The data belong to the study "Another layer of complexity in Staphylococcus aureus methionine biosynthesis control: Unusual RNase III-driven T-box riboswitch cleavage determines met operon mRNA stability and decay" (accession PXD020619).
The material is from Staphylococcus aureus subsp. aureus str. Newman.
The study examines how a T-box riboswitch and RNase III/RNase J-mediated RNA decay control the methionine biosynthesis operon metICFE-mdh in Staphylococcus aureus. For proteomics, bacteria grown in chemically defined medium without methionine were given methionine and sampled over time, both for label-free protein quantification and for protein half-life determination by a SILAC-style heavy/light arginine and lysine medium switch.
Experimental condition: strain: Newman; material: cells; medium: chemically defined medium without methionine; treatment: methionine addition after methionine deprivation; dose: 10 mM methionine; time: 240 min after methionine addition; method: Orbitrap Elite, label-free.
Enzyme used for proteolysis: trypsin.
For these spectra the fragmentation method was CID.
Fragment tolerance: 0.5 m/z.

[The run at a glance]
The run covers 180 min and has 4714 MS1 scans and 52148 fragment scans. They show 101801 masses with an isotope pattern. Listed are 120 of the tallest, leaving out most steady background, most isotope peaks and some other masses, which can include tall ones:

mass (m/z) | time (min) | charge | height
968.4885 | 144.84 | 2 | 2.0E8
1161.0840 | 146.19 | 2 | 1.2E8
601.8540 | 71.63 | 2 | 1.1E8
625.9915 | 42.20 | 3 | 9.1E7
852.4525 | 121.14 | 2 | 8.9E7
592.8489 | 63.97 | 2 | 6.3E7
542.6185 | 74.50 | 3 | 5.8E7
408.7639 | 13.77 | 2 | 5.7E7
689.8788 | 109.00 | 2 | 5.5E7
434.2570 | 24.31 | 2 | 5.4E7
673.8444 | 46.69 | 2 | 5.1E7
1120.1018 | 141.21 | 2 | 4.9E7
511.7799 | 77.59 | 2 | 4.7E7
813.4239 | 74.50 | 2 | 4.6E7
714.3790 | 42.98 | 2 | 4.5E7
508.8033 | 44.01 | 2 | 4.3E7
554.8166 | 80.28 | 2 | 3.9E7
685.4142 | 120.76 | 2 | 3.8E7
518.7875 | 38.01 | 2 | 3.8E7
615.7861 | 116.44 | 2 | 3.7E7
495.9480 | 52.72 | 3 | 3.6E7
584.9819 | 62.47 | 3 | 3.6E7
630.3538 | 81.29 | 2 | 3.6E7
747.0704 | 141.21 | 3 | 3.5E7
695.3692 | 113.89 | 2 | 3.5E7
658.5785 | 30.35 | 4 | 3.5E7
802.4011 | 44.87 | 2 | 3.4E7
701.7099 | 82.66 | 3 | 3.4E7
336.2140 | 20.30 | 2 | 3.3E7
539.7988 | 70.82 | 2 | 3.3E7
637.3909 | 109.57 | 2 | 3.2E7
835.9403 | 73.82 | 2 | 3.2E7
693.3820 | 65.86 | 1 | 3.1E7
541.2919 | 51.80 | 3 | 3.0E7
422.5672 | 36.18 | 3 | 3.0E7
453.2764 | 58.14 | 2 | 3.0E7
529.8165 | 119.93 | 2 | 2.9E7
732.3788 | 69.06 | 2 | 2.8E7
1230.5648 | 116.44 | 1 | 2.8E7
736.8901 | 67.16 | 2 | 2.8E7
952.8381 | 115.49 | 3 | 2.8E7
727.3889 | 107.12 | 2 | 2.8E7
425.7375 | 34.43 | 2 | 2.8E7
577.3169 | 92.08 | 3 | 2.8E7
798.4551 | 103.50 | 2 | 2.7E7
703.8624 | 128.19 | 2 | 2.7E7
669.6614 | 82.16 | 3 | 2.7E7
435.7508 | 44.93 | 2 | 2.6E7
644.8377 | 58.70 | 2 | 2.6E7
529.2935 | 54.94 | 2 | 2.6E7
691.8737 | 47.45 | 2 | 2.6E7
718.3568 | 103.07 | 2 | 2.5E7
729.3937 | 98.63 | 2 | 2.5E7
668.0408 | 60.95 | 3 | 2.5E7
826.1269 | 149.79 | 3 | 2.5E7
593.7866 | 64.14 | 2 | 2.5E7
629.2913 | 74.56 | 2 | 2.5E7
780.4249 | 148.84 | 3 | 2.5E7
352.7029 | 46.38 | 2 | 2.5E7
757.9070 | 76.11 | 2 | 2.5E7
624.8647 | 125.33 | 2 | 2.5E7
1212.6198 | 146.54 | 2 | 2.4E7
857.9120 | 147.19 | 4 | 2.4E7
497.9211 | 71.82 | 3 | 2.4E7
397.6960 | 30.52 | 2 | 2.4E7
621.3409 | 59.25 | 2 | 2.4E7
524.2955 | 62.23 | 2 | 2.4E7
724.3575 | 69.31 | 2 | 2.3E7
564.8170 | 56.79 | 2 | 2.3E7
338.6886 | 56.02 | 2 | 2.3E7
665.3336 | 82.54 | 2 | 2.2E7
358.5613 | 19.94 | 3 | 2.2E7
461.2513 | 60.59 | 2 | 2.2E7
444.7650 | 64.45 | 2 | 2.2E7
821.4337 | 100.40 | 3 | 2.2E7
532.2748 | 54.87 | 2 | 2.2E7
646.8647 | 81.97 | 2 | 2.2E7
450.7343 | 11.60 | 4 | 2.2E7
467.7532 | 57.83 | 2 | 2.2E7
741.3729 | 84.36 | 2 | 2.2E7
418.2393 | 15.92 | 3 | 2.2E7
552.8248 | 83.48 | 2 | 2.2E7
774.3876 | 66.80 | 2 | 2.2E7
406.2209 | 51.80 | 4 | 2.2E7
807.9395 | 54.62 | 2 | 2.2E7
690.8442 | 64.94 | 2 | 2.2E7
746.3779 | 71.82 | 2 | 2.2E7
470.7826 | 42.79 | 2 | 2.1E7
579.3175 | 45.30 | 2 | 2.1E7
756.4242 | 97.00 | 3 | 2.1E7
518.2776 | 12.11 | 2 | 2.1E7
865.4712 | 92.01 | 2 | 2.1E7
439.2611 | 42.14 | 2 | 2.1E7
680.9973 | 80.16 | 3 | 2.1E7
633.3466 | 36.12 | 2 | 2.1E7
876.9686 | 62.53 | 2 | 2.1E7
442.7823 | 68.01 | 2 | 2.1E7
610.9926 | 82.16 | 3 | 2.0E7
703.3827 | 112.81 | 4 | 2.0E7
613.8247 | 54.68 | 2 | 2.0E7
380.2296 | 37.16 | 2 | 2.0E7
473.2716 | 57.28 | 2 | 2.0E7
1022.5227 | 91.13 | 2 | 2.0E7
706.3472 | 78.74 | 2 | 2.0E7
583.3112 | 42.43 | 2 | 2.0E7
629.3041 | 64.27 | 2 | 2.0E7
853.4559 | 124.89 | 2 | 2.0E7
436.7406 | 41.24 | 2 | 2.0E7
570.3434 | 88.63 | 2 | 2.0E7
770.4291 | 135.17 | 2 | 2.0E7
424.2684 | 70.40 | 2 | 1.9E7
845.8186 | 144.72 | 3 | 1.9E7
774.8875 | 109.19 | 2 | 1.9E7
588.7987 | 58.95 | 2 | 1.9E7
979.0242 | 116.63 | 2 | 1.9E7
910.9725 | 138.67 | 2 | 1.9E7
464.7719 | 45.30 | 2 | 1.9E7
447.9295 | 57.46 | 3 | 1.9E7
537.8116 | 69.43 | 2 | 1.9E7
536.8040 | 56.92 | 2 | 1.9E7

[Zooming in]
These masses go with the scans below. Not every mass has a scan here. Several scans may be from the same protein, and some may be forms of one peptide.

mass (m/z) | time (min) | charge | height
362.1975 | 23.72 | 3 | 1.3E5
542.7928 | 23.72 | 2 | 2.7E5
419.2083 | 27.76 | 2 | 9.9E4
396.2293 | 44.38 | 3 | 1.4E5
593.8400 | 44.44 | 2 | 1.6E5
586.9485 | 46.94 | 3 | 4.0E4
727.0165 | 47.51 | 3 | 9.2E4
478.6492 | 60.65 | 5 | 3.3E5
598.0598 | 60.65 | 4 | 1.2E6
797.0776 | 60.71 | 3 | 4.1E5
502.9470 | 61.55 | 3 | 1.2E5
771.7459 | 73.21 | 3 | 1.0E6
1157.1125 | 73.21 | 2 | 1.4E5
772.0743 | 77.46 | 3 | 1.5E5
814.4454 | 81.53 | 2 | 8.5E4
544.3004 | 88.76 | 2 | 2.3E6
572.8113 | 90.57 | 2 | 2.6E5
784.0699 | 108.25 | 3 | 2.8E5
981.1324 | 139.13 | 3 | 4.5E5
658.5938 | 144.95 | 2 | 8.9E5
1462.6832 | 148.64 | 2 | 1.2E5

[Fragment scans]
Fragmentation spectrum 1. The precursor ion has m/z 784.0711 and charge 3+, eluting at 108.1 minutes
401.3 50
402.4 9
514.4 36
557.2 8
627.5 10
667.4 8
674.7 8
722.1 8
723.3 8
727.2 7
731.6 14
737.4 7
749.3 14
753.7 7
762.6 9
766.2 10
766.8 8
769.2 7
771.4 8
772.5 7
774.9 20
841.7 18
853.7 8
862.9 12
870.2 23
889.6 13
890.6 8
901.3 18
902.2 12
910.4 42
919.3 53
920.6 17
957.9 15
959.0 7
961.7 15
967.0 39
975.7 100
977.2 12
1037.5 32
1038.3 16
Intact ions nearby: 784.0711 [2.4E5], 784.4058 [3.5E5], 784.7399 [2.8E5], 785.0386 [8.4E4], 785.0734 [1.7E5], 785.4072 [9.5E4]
Proposed peptide: TAMGKEETLSTAQLDFLLPER
Confidence: probable
Source protein: Threonine--tRNA ligase (thrS, A6QHL6)
Peak labels: 401.3 (y3), 402.4 (y3 13C), 514.4 (y4), 627.5 (y5), 731.6 (b14++), 853.7 (b16-H2O++), 889.6 (y7), 890.6 (y7 13C), 919.3 (b17++), 975.7 (b18++)

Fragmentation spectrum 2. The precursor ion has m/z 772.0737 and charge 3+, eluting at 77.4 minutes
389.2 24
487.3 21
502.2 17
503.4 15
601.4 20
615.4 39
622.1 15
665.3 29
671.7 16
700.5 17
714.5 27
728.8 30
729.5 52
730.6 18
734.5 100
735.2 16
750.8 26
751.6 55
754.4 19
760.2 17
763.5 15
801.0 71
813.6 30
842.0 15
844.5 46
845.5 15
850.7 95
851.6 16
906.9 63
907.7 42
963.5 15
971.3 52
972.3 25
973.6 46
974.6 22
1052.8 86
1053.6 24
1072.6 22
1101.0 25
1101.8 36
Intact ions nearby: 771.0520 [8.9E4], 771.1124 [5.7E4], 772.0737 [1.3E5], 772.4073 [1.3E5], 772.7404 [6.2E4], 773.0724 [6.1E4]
Proposed peptide: IPYQIVVGDKEVENNQVN(deam)VR
Confidence: likely
Could also be: IPYQIVVGDKEVEN(deam)NQVNVR [unlikely]; IPYQIVVGDKEVENN(deam)QVNVR [unlikely]; IPYQIVVGDKEVENNQ(deam)VNVR [unlikely]
The peaks do not settle the modification site.
Source protein: Threonine--tRNA ligase (thrS, A6QHL6)
Peak labels, assuming the first: 389.2 (y3), 487.3 (y8++), 502.2 (b4), 601.4 (y10++), 615.4 (b5), 622.1 (b11++), 665.3 (y11++), 671.7 (b12++), 714.5 (b6), 734.5 (y19+++), 751.6 (y13++), 801.0 (y14++), 813.6 (b7), 844.5 (y7), 845.5 (y7 13C), 850.7 (y15++), 906.9 (y16++), 963.5 (b17++), 971.3 (y17++), 973.6 (y8), 974.6 (y8 13C), 1052.8 (y18++), 1072.6 (y9), 1101.0 (y19++)

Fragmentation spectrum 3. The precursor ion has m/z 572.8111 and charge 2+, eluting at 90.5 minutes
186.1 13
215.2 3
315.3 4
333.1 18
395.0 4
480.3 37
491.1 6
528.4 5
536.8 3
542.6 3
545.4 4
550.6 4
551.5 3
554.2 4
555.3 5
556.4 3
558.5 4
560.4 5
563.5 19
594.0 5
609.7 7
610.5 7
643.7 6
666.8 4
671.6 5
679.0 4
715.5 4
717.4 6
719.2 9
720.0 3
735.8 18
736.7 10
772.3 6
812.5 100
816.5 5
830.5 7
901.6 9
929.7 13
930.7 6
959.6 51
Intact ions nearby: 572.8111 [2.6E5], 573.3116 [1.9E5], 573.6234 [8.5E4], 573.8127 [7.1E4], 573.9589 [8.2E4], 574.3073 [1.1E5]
Proposed peptide: (cam)-GAFPTWLAPK
Confidence: possible
Source protein: Threonine--tRNA ligase (thrS, A6QHL6), if the peptide is right
Peak labels: 186.1 (b2), 333.1 (b3), 480.3 (y8++), 563.5 (parent-H2O++), 715.5 (y6), 717.4 (b6), 812.5 (y7), 830.5 (b7), 901.6 (b8), 959.6 (y8)

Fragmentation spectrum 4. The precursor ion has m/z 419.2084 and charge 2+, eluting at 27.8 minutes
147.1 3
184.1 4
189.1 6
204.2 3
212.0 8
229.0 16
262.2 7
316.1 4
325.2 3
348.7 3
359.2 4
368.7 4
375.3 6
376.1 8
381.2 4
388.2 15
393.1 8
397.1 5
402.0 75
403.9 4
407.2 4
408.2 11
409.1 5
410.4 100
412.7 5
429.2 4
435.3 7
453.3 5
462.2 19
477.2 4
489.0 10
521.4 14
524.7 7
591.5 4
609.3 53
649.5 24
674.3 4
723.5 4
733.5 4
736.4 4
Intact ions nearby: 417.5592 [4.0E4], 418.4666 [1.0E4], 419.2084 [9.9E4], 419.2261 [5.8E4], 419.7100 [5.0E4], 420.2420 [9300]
Proposed peptide: NNFSLDK
Confidence: confident
Source protein: Peptidyl-tRNA hydrolase (pth, A6QEF5)
Peak labels: 147.1 (y1), 212.0 (b2-NH3), 229.0 (b2), 262.2 (y2), 359.2 (b3-NH3), 375.3 (y3), 376.1 (b3), 410.4 (parent-H2O++), 462.2 (y4), 609.3 (y5), 674.3 (b6-NH3), 723.5 (y6)

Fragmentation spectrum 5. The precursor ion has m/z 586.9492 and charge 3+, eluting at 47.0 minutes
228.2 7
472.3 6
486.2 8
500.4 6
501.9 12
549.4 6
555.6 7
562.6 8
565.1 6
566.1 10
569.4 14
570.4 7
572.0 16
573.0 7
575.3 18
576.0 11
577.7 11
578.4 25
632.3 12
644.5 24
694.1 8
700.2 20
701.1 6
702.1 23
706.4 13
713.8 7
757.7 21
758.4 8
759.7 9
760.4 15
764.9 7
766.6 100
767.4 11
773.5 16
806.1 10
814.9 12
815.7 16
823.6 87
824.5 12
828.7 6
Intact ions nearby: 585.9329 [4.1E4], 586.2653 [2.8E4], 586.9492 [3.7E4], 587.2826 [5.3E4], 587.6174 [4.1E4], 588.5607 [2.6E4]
Proposed peptide: INEDYHNIQDEQLK
Confidence: confident
Source protein: Anthranilate synthase component 1 (trpE, A0A0H3KCM3)
Peak labels: 228.2 (b2), 472.3 (b4), 549.4 (y13+++), 562.6 (y9++), 632.3 (y5), 644.5 (y10++), 702.1 (y11++), 760.4 (y6), 766.6 (y12++), 823.6 (y13++)

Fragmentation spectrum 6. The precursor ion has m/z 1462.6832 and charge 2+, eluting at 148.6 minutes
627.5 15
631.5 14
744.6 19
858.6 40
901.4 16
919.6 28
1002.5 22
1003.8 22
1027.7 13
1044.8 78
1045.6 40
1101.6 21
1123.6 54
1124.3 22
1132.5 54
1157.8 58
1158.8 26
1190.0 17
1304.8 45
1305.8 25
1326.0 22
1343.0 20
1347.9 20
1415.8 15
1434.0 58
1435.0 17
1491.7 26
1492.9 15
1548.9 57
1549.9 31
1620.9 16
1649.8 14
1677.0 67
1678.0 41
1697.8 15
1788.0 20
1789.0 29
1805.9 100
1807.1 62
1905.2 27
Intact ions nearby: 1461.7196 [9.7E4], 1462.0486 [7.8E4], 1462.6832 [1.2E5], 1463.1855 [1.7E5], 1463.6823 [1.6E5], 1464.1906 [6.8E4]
Proposed peptide: (pyro)-QYGSQDQETVEKDEFIWNLVDEIR
Confidence: confident
Source protein: Threonine--tRNA ligase (thrS, A6QHL6)
Peak labels: 631.5 (y5), 744.6 (y6), 858.6 (y7), 901.4 (b8-H2O), 919.6 (b8), 1002.5 (b9-H2O), 1003.8 (y16++), 1027.7 (y8-NH3), 1044.8 (y8), 1101.6 (b10-H2O), 1132.5 (y18++), 1157.8 (y9), 1158.8 (y9 13C), 1190.0 (y19++), 1304.8 (y10), 1305.8 (y10 13C), 1326.0 (y22++), 1415.8 (y11-H2O), 1434.0 (y11), 1435.0 (y11 13C), 1491.7 (b13), 1492.9 (b13 13C), 1548.9 (y12), 1549.9 (y12 13C), 1620.9 (b14), 1677.0 (y13), 1678.0 (y13 13C), 1788.0 (y14-H2O), 1789.0 (y14-NH3), 1805.9 (y14), 1807.1 (y14 13C), 1905.2 (y15)

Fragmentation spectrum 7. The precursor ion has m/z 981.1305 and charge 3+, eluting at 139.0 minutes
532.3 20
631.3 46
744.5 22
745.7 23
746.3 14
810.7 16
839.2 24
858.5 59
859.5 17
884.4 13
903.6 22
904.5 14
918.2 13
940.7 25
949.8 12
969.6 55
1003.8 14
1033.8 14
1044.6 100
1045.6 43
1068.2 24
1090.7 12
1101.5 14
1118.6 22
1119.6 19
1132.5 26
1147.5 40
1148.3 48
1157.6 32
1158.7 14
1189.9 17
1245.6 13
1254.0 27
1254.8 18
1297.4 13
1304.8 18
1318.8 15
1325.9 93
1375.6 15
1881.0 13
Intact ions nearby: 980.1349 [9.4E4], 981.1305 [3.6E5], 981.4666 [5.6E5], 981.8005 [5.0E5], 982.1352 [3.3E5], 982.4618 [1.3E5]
Against scan 6, the neutral mass is about 17.02 Da heavier. The peaks in common include scan 6's y7, y8, y9, y10, y16++, y18++, y19++ and y22++.
Proposed peptide: QYGSQDQETVEKDEFIWNLVDEIR
Confidence: confident
Source protein: Threonine--tRNA ligase (thrS, A6QHL6)
Peak labels: 532.3 (y4), 631.3 (y5), 744.5 (y6), 839.2 (y13++), 858.5 (y7), 859.5 (y7 13C), 903.6 (y14++), 940.7 (b16-H2O++), 949.8 (b16++), 1003.8 (y16++), 1044.6 (y8), 1045.6 (y8 13C), 1068.2 (y17++), 1090.7 (b18-H2O++), 1132.5 (y18++), 1147.5 (b19-H2O++ or b19-NH3++), 1157.6 (y9), 1158.7 (y9 13C), 1189.9 (y19++), 1254.0 (y20++ or b21-H2O++), 1297.4 (y21++), 1304.8 (y10), 1318.8 (b22-H2O++), 1325.9 (y22++)

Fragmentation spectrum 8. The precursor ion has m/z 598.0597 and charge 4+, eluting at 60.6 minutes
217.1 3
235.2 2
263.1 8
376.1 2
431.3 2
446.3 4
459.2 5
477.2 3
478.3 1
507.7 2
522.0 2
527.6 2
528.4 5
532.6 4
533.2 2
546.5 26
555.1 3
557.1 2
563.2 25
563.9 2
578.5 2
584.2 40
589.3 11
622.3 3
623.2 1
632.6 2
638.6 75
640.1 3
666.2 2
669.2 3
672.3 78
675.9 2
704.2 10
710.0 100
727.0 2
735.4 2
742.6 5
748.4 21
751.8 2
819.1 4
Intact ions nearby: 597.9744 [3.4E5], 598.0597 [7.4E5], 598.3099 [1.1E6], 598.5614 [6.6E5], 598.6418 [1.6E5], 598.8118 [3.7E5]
Proposed peptide: FDLTYIGQDGEHHRPVVIHR
Confidence: confident
Source protein: Threonine--tRNA ligase (thrS, A6QHL6)
Peak labels: 263.1 (b2), 376.1 (b3), 446.3 (y11+++), 459.2 (b4-H2O), 477.2 (b4), 478.3 (b4 13C), 546.5 (y14+++), 584.2 (y15+++), 622.3 (b5-H2O), 638.6 (y16+++), 672.3 (y17+++), 704.2 (y18-NH3+++ or y18-H2O+++), 710.0 (y18+++), 735.4 (b6-H2O), 748.4 (b13-H2O++ or y19+++), 819.1 (y14++)

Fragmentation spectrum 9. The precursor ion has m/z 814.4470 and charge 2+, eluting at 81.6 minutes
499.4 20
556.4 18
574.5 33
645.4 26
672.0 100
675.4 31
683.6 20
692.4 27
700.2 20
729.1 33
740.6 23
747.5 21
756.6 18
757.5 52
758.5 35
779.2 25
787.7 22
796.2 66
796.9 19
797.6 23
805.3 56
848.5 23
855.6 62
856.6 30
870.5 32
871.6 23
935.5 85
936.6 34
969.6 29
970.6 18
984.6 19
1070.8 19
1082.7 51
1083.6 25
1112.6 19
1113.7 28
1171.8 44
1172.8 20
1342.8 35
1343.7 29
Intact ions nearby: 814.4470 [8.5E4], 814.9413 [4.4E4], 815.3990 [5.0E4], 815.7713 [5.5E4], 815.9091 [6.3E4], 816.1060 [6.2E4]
Proposed peptide: DQIVTTNPIAGTIQR picked at isotope +1
Confidence: confident
Source protein: Anthranilate synthase component 1 (trpE, A0A0H3KCM3)
Peak labels: 499.4 (y4-H2O), 556.4 (y5-H2O), 574.5 (y5), 645.4 (y6), 683.6 (y13-H2O++), 692.4 (y13++), 740.6 (y7-H2O), 747.5 (y14-H2O++), 756.6 (y14++), 758.5 (y7), 805.3 (parent-H2O++), 855.6 (y8), 856.6 (y8 13C), 969.6 (y9), 970.6 (y9 13C), 1070.8 (y10), 1171.8 (y11), 1172.8 (y11 13C)

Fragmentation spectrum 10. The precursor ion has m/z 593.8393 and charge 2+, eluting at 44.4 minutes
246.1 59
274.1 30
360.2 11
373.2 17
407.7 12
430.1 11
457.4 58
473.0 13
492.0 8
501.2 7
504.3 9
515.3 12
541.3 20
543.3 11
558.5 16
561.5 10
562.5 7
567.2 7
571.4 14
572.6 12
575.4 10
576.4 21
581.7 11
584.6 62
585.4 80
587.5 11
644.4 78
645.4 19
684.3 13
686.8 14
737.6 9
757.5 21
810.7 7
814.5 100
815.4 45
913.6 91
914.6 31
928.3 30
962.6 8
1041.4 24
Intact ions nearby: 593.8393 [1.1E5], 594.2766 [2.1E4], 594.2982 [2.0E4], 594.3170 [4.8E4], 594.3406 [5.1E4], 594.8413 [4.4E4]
Proposed peptide: C(cam)IVGLGNIGKR
Confidence: confident
Source protein: Peptidyl-tRNA hydrolase (pth, A6QEF5)
Peak labels: 246.1 (a2), 274.1 (b2), 360.2 (y3), 373.2 (b3), 407.7 (y8++), 430.1 (b4), 457.4 (y9++), 515.3 (a5), 543.3 (b5), 584.6 (parent-H2O++), 587.5 (y5), 644.4 (y6), 645.4 (y6 13C), 757.5 (y7), 814.5 (y8), 815.4 (y8 13C), 913.6 (y9), 914.6 (y9 13C)

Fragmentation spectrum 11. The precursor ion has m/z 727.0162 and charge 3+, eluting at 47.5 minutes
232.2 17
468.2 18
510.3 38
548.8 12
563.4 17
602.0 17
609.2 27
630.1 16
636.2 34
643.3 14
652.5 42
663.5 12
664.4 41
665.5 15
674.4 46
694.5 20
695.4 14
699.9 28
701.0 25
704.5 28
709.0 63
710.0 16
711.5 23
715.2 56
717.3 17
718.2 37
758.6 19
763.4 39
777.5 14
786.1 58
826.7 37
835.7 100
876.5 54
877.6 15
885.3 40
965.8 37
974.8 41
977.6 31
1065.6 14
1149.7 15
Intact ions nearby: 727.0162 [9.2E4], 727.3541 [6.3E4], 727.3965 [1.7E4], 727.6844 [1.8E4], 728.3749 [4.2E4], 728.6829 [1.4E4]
Proposed peptide: GTDHVVIGGNDHTLVTESDGR
Confidence: confident
Source protein: Nucleoside triphosphate/diphosphate phosphatase (NWMN_1759, A6QI49)
Peak labels: 232.2 (y2), 510.3 (b5), 548.8 (y10-H2O++), 563.4 (y5), 602.0 (b12++), 609.2 (b6), 636.2 (y18+++), 643.3 (b13-H2O++), 652.5 (b13++), 664.4 (y6), 665.5 (y6 13C), 674.4 (y19+++), 699.9 (b14-H2O++), 704.5 (b7-H2O), 709.0 (b14++), 758.6 (b15++), 763.4 (y7), 786.1 (y15++), 835.7 (y16++), 876.5 (y8), 877.6 (y8 13C), 885.3 (y17++), 974.8 (b19++), 977.6 (y9), 1065.6 (b11)

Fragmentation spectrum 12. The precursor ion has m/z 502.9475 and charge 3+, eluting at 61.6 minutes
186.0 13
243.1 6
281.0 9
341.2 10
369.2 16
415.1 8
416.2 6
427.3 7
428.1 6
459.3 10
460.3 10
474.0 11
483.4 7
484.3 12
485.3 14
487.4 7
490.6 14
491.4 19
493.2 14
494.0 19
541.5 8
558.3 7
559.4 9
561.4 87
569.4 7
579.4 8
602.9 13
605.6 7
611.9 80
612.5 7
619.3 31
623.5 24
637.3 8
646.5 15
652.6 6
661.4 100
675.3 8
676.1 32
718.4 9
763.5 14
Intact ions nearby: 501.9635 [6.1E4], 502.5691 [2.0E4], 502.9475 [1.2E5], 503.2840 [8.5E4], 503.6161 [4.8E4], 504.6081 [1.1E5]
Proposed peptide: ANVTPEVLAQLHSK
Confidence: confident
Source protein: Anthranilate synthase component 1 (trpE, A0A0H3KCM3)
Peak labels: 186.0 (b2 or y3++), 484.3 (y4), 561.4 (y10++), 611.9 (y11++), 637.3 (b12++), 661.4 (y12++), 718.4 (y13++)

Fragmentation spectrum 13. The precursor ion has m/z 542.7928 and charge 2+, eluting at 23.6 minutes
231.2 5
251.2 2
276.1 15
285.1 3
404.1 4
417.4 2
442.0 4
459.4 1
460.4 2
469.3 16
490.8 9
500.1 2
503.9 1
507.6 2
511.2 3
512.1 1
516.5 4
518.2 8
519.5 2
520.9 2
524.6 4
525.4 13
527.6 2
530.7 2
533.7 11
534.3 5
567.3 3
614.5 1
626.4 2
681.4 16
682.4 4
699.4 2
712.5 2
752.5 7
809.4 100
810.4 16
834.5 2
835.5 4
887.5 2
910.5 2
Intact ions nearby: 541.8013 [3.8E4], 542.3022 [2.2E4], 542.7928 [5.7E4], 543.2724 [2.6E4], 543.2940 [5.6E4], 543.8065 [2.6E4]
Proposed peptide: FKGAYTIER
Confidence: confident
Source protein: Peptidyl-tRNA hydrolase (pth, A6QEF5)
Peak labels: 276.1 (b2), 404.1 (b4), 417.4 (y3), 460.4 (y8-H2O++), 469.3 (y8++), 518.2 (y4), 533.7 (parent-H2O++), 567.3 (b5), 681.4 (y5), 682.4 (y5 13C), 752.5 (y6), 809.4 (y7), 810.4 (y7 13C)

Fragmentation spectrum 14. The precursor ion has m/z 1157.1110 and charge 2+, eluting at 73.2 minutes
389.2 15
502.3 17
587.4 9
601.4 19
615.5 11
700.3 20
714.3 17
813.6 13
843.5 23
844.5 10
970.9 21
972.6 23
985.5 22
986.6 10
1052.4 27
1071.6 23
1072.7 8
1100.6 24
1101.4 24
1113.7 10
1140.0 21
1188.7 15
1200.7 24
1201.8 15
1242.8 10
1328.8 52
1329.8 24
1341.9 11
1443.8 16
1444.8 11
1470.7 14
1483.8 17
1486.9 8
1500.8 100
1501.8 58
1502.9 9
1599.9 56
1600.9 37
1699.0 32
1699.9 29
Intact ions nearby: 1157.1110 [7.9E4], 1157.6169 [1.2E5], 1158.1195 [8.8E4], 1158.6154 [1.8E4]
Proposed peptide: IPYQIVVGDKEVENNQVNVR
Confidence: confident
Source protein: Threonine--tRNA ligase (thrS, A6QHL6)
Peak labels: 502.3 (b4), 587.4 (a5), 615.5 (y5 or b5), 714.3 (b6), 813.6 (b7), 843.5 (y7), 844.5 (y7 13C), 970.9 (y17++), 972.6 (y8), 985.5 (b9), 986.6 (b9 13C), 1052.4 (y18++), 1071.6 (y9), 1072.7 (y9 13C), 1100.6 (y19++), 1113.7 (b10), 1200.7 (y10), 1201.8 (y10 13C), 1242.8 (b11), 1328.8 (y11), 1329.8 (y11 13C), 1341.9 (b12), 1443.8 (y12), 1444.8 (y12 13C), 1470.7 (b13), 1483.8 (y13-NH3), 1500.8 (y13), 1501.8 (y13 13C), 1599.9 (y14), 1600.9 (y14 13C), 1699.0 (y15), 1699.9 (y15 13C)

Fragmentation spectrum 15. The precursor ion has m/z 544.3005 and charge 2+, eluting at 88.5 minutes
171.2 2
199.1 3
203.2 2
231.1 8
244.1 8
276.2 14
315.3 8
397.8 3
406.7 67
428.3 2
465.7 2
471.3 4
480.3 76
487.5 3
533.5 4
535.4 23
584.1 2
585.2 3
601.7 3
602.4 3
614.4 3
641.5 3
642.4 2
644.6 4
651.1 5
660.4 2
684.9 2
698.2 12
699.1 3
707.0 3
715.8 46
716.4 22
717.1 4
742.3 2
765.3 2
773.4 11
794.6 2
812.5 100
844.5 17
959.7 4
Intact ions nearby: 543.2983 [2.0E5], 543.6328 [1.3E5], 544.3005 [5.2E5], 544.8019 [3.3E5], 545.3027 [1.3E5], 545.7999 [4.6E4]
Proposed peptide: GAFPTWLAPK
Confidence: confident
Source protein: Threonine--tRNA ligase (thrS, A6QHL6)
Peak labels: 244.1 (y2), 276.2 (b3), 315.3 (y3), 397.8 (y7-H2O++), 406.7 (y7++), 428.3 (y4), 480.3 (y8++), 535.4 (parent-H2O++), 614.4 (y5), 660.4 (b6), 773.4 (b7), 794.6 (y7-H2O), 812.5 (y7), 844.5 (b8), 959.7 (y8)

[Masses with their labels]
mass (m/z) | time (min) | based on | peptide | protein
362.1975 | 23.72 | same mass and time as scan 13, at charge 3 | FKGAYTIER | pth
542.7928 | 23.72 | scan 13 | FKGAYTIER | pth
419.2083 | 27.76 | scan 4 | NNFSLDK | pth
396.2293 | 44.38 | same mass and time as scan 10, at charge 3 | C(cam)IVGLGNIGKR | pth
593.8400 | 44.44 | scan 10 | C(cam)IVGLGNIGKR | pth
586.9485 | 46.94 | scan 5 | INEDYHNIQDEQLK | trpE
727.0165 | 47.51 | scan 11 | GTDHVVIGGNDHTLVTESDGR | NWMN_1759
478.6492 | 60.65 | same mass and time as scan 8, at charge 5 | FDLTYIGQDGEHHRPVVIHR | thrS
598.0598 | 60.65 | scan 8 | FDLTYIGQDGEHHRPVVIHR | thrS
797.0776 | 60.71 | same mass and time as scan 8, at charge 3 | FDLTYIGQDGEHHRPVVIHR | thrS
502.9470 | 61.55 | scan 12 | ANVTPEVLAQLHSK | trpE
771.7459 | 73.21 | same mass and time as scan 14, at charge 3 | IPYQIVVGDKEVENNQVNVR | thrS
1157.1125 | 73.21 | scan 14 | IPYQIVVGDKEVENNQVNVR | thrS
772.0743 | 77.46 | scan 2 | IPYQIVVGDKEVENNQVN(deam)VR (site uncertain) | thrS
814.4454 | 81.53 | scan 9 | DQIVTTNPIAGTIQR picked at isotope +1 | trpE
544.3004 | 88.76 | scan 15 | GAFPTWLAPK | thrS
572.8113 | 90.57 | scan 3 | (cam)-GAFPTWLAPK (uncertain) | thrS, if the peptide is right
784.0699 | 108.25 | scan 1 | TAMGKEETLSTAQLDFLLPER | thrS
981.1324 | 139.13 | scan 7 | QYGSQDQETVEKDEFIWNLVDEIR | thrS
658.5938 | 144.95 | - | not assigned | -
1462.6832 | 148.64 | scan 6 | (pyro)-QYGSQDQETVEKDEFIWNLVDEIR | thrS

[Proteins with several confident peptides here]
- Scans 1, 2, 6, 7, 8, 14 and 15: 5 peptides of Threonine--tRNA ligase (thrS, A6QHL6). These scans cover residues 478-518, 537-546 and 597-640 of its 645 residues. Scan 3 may belong here too.
- Scans 4, 10 and 13: 3 peptides of Peptidyl-tRNA hydrolase (pth, A6QEF5). These scans cover residues 3-13, 33-39 and 42-50 of its 190 residues.
- Scans 5, 9 and 12: 3 peptides of Anthranilate synthase component 1 (trpE, A0A0H3KCM3). These scans cover residues 10-23, 80-93 and 281-295 of its 468 residues.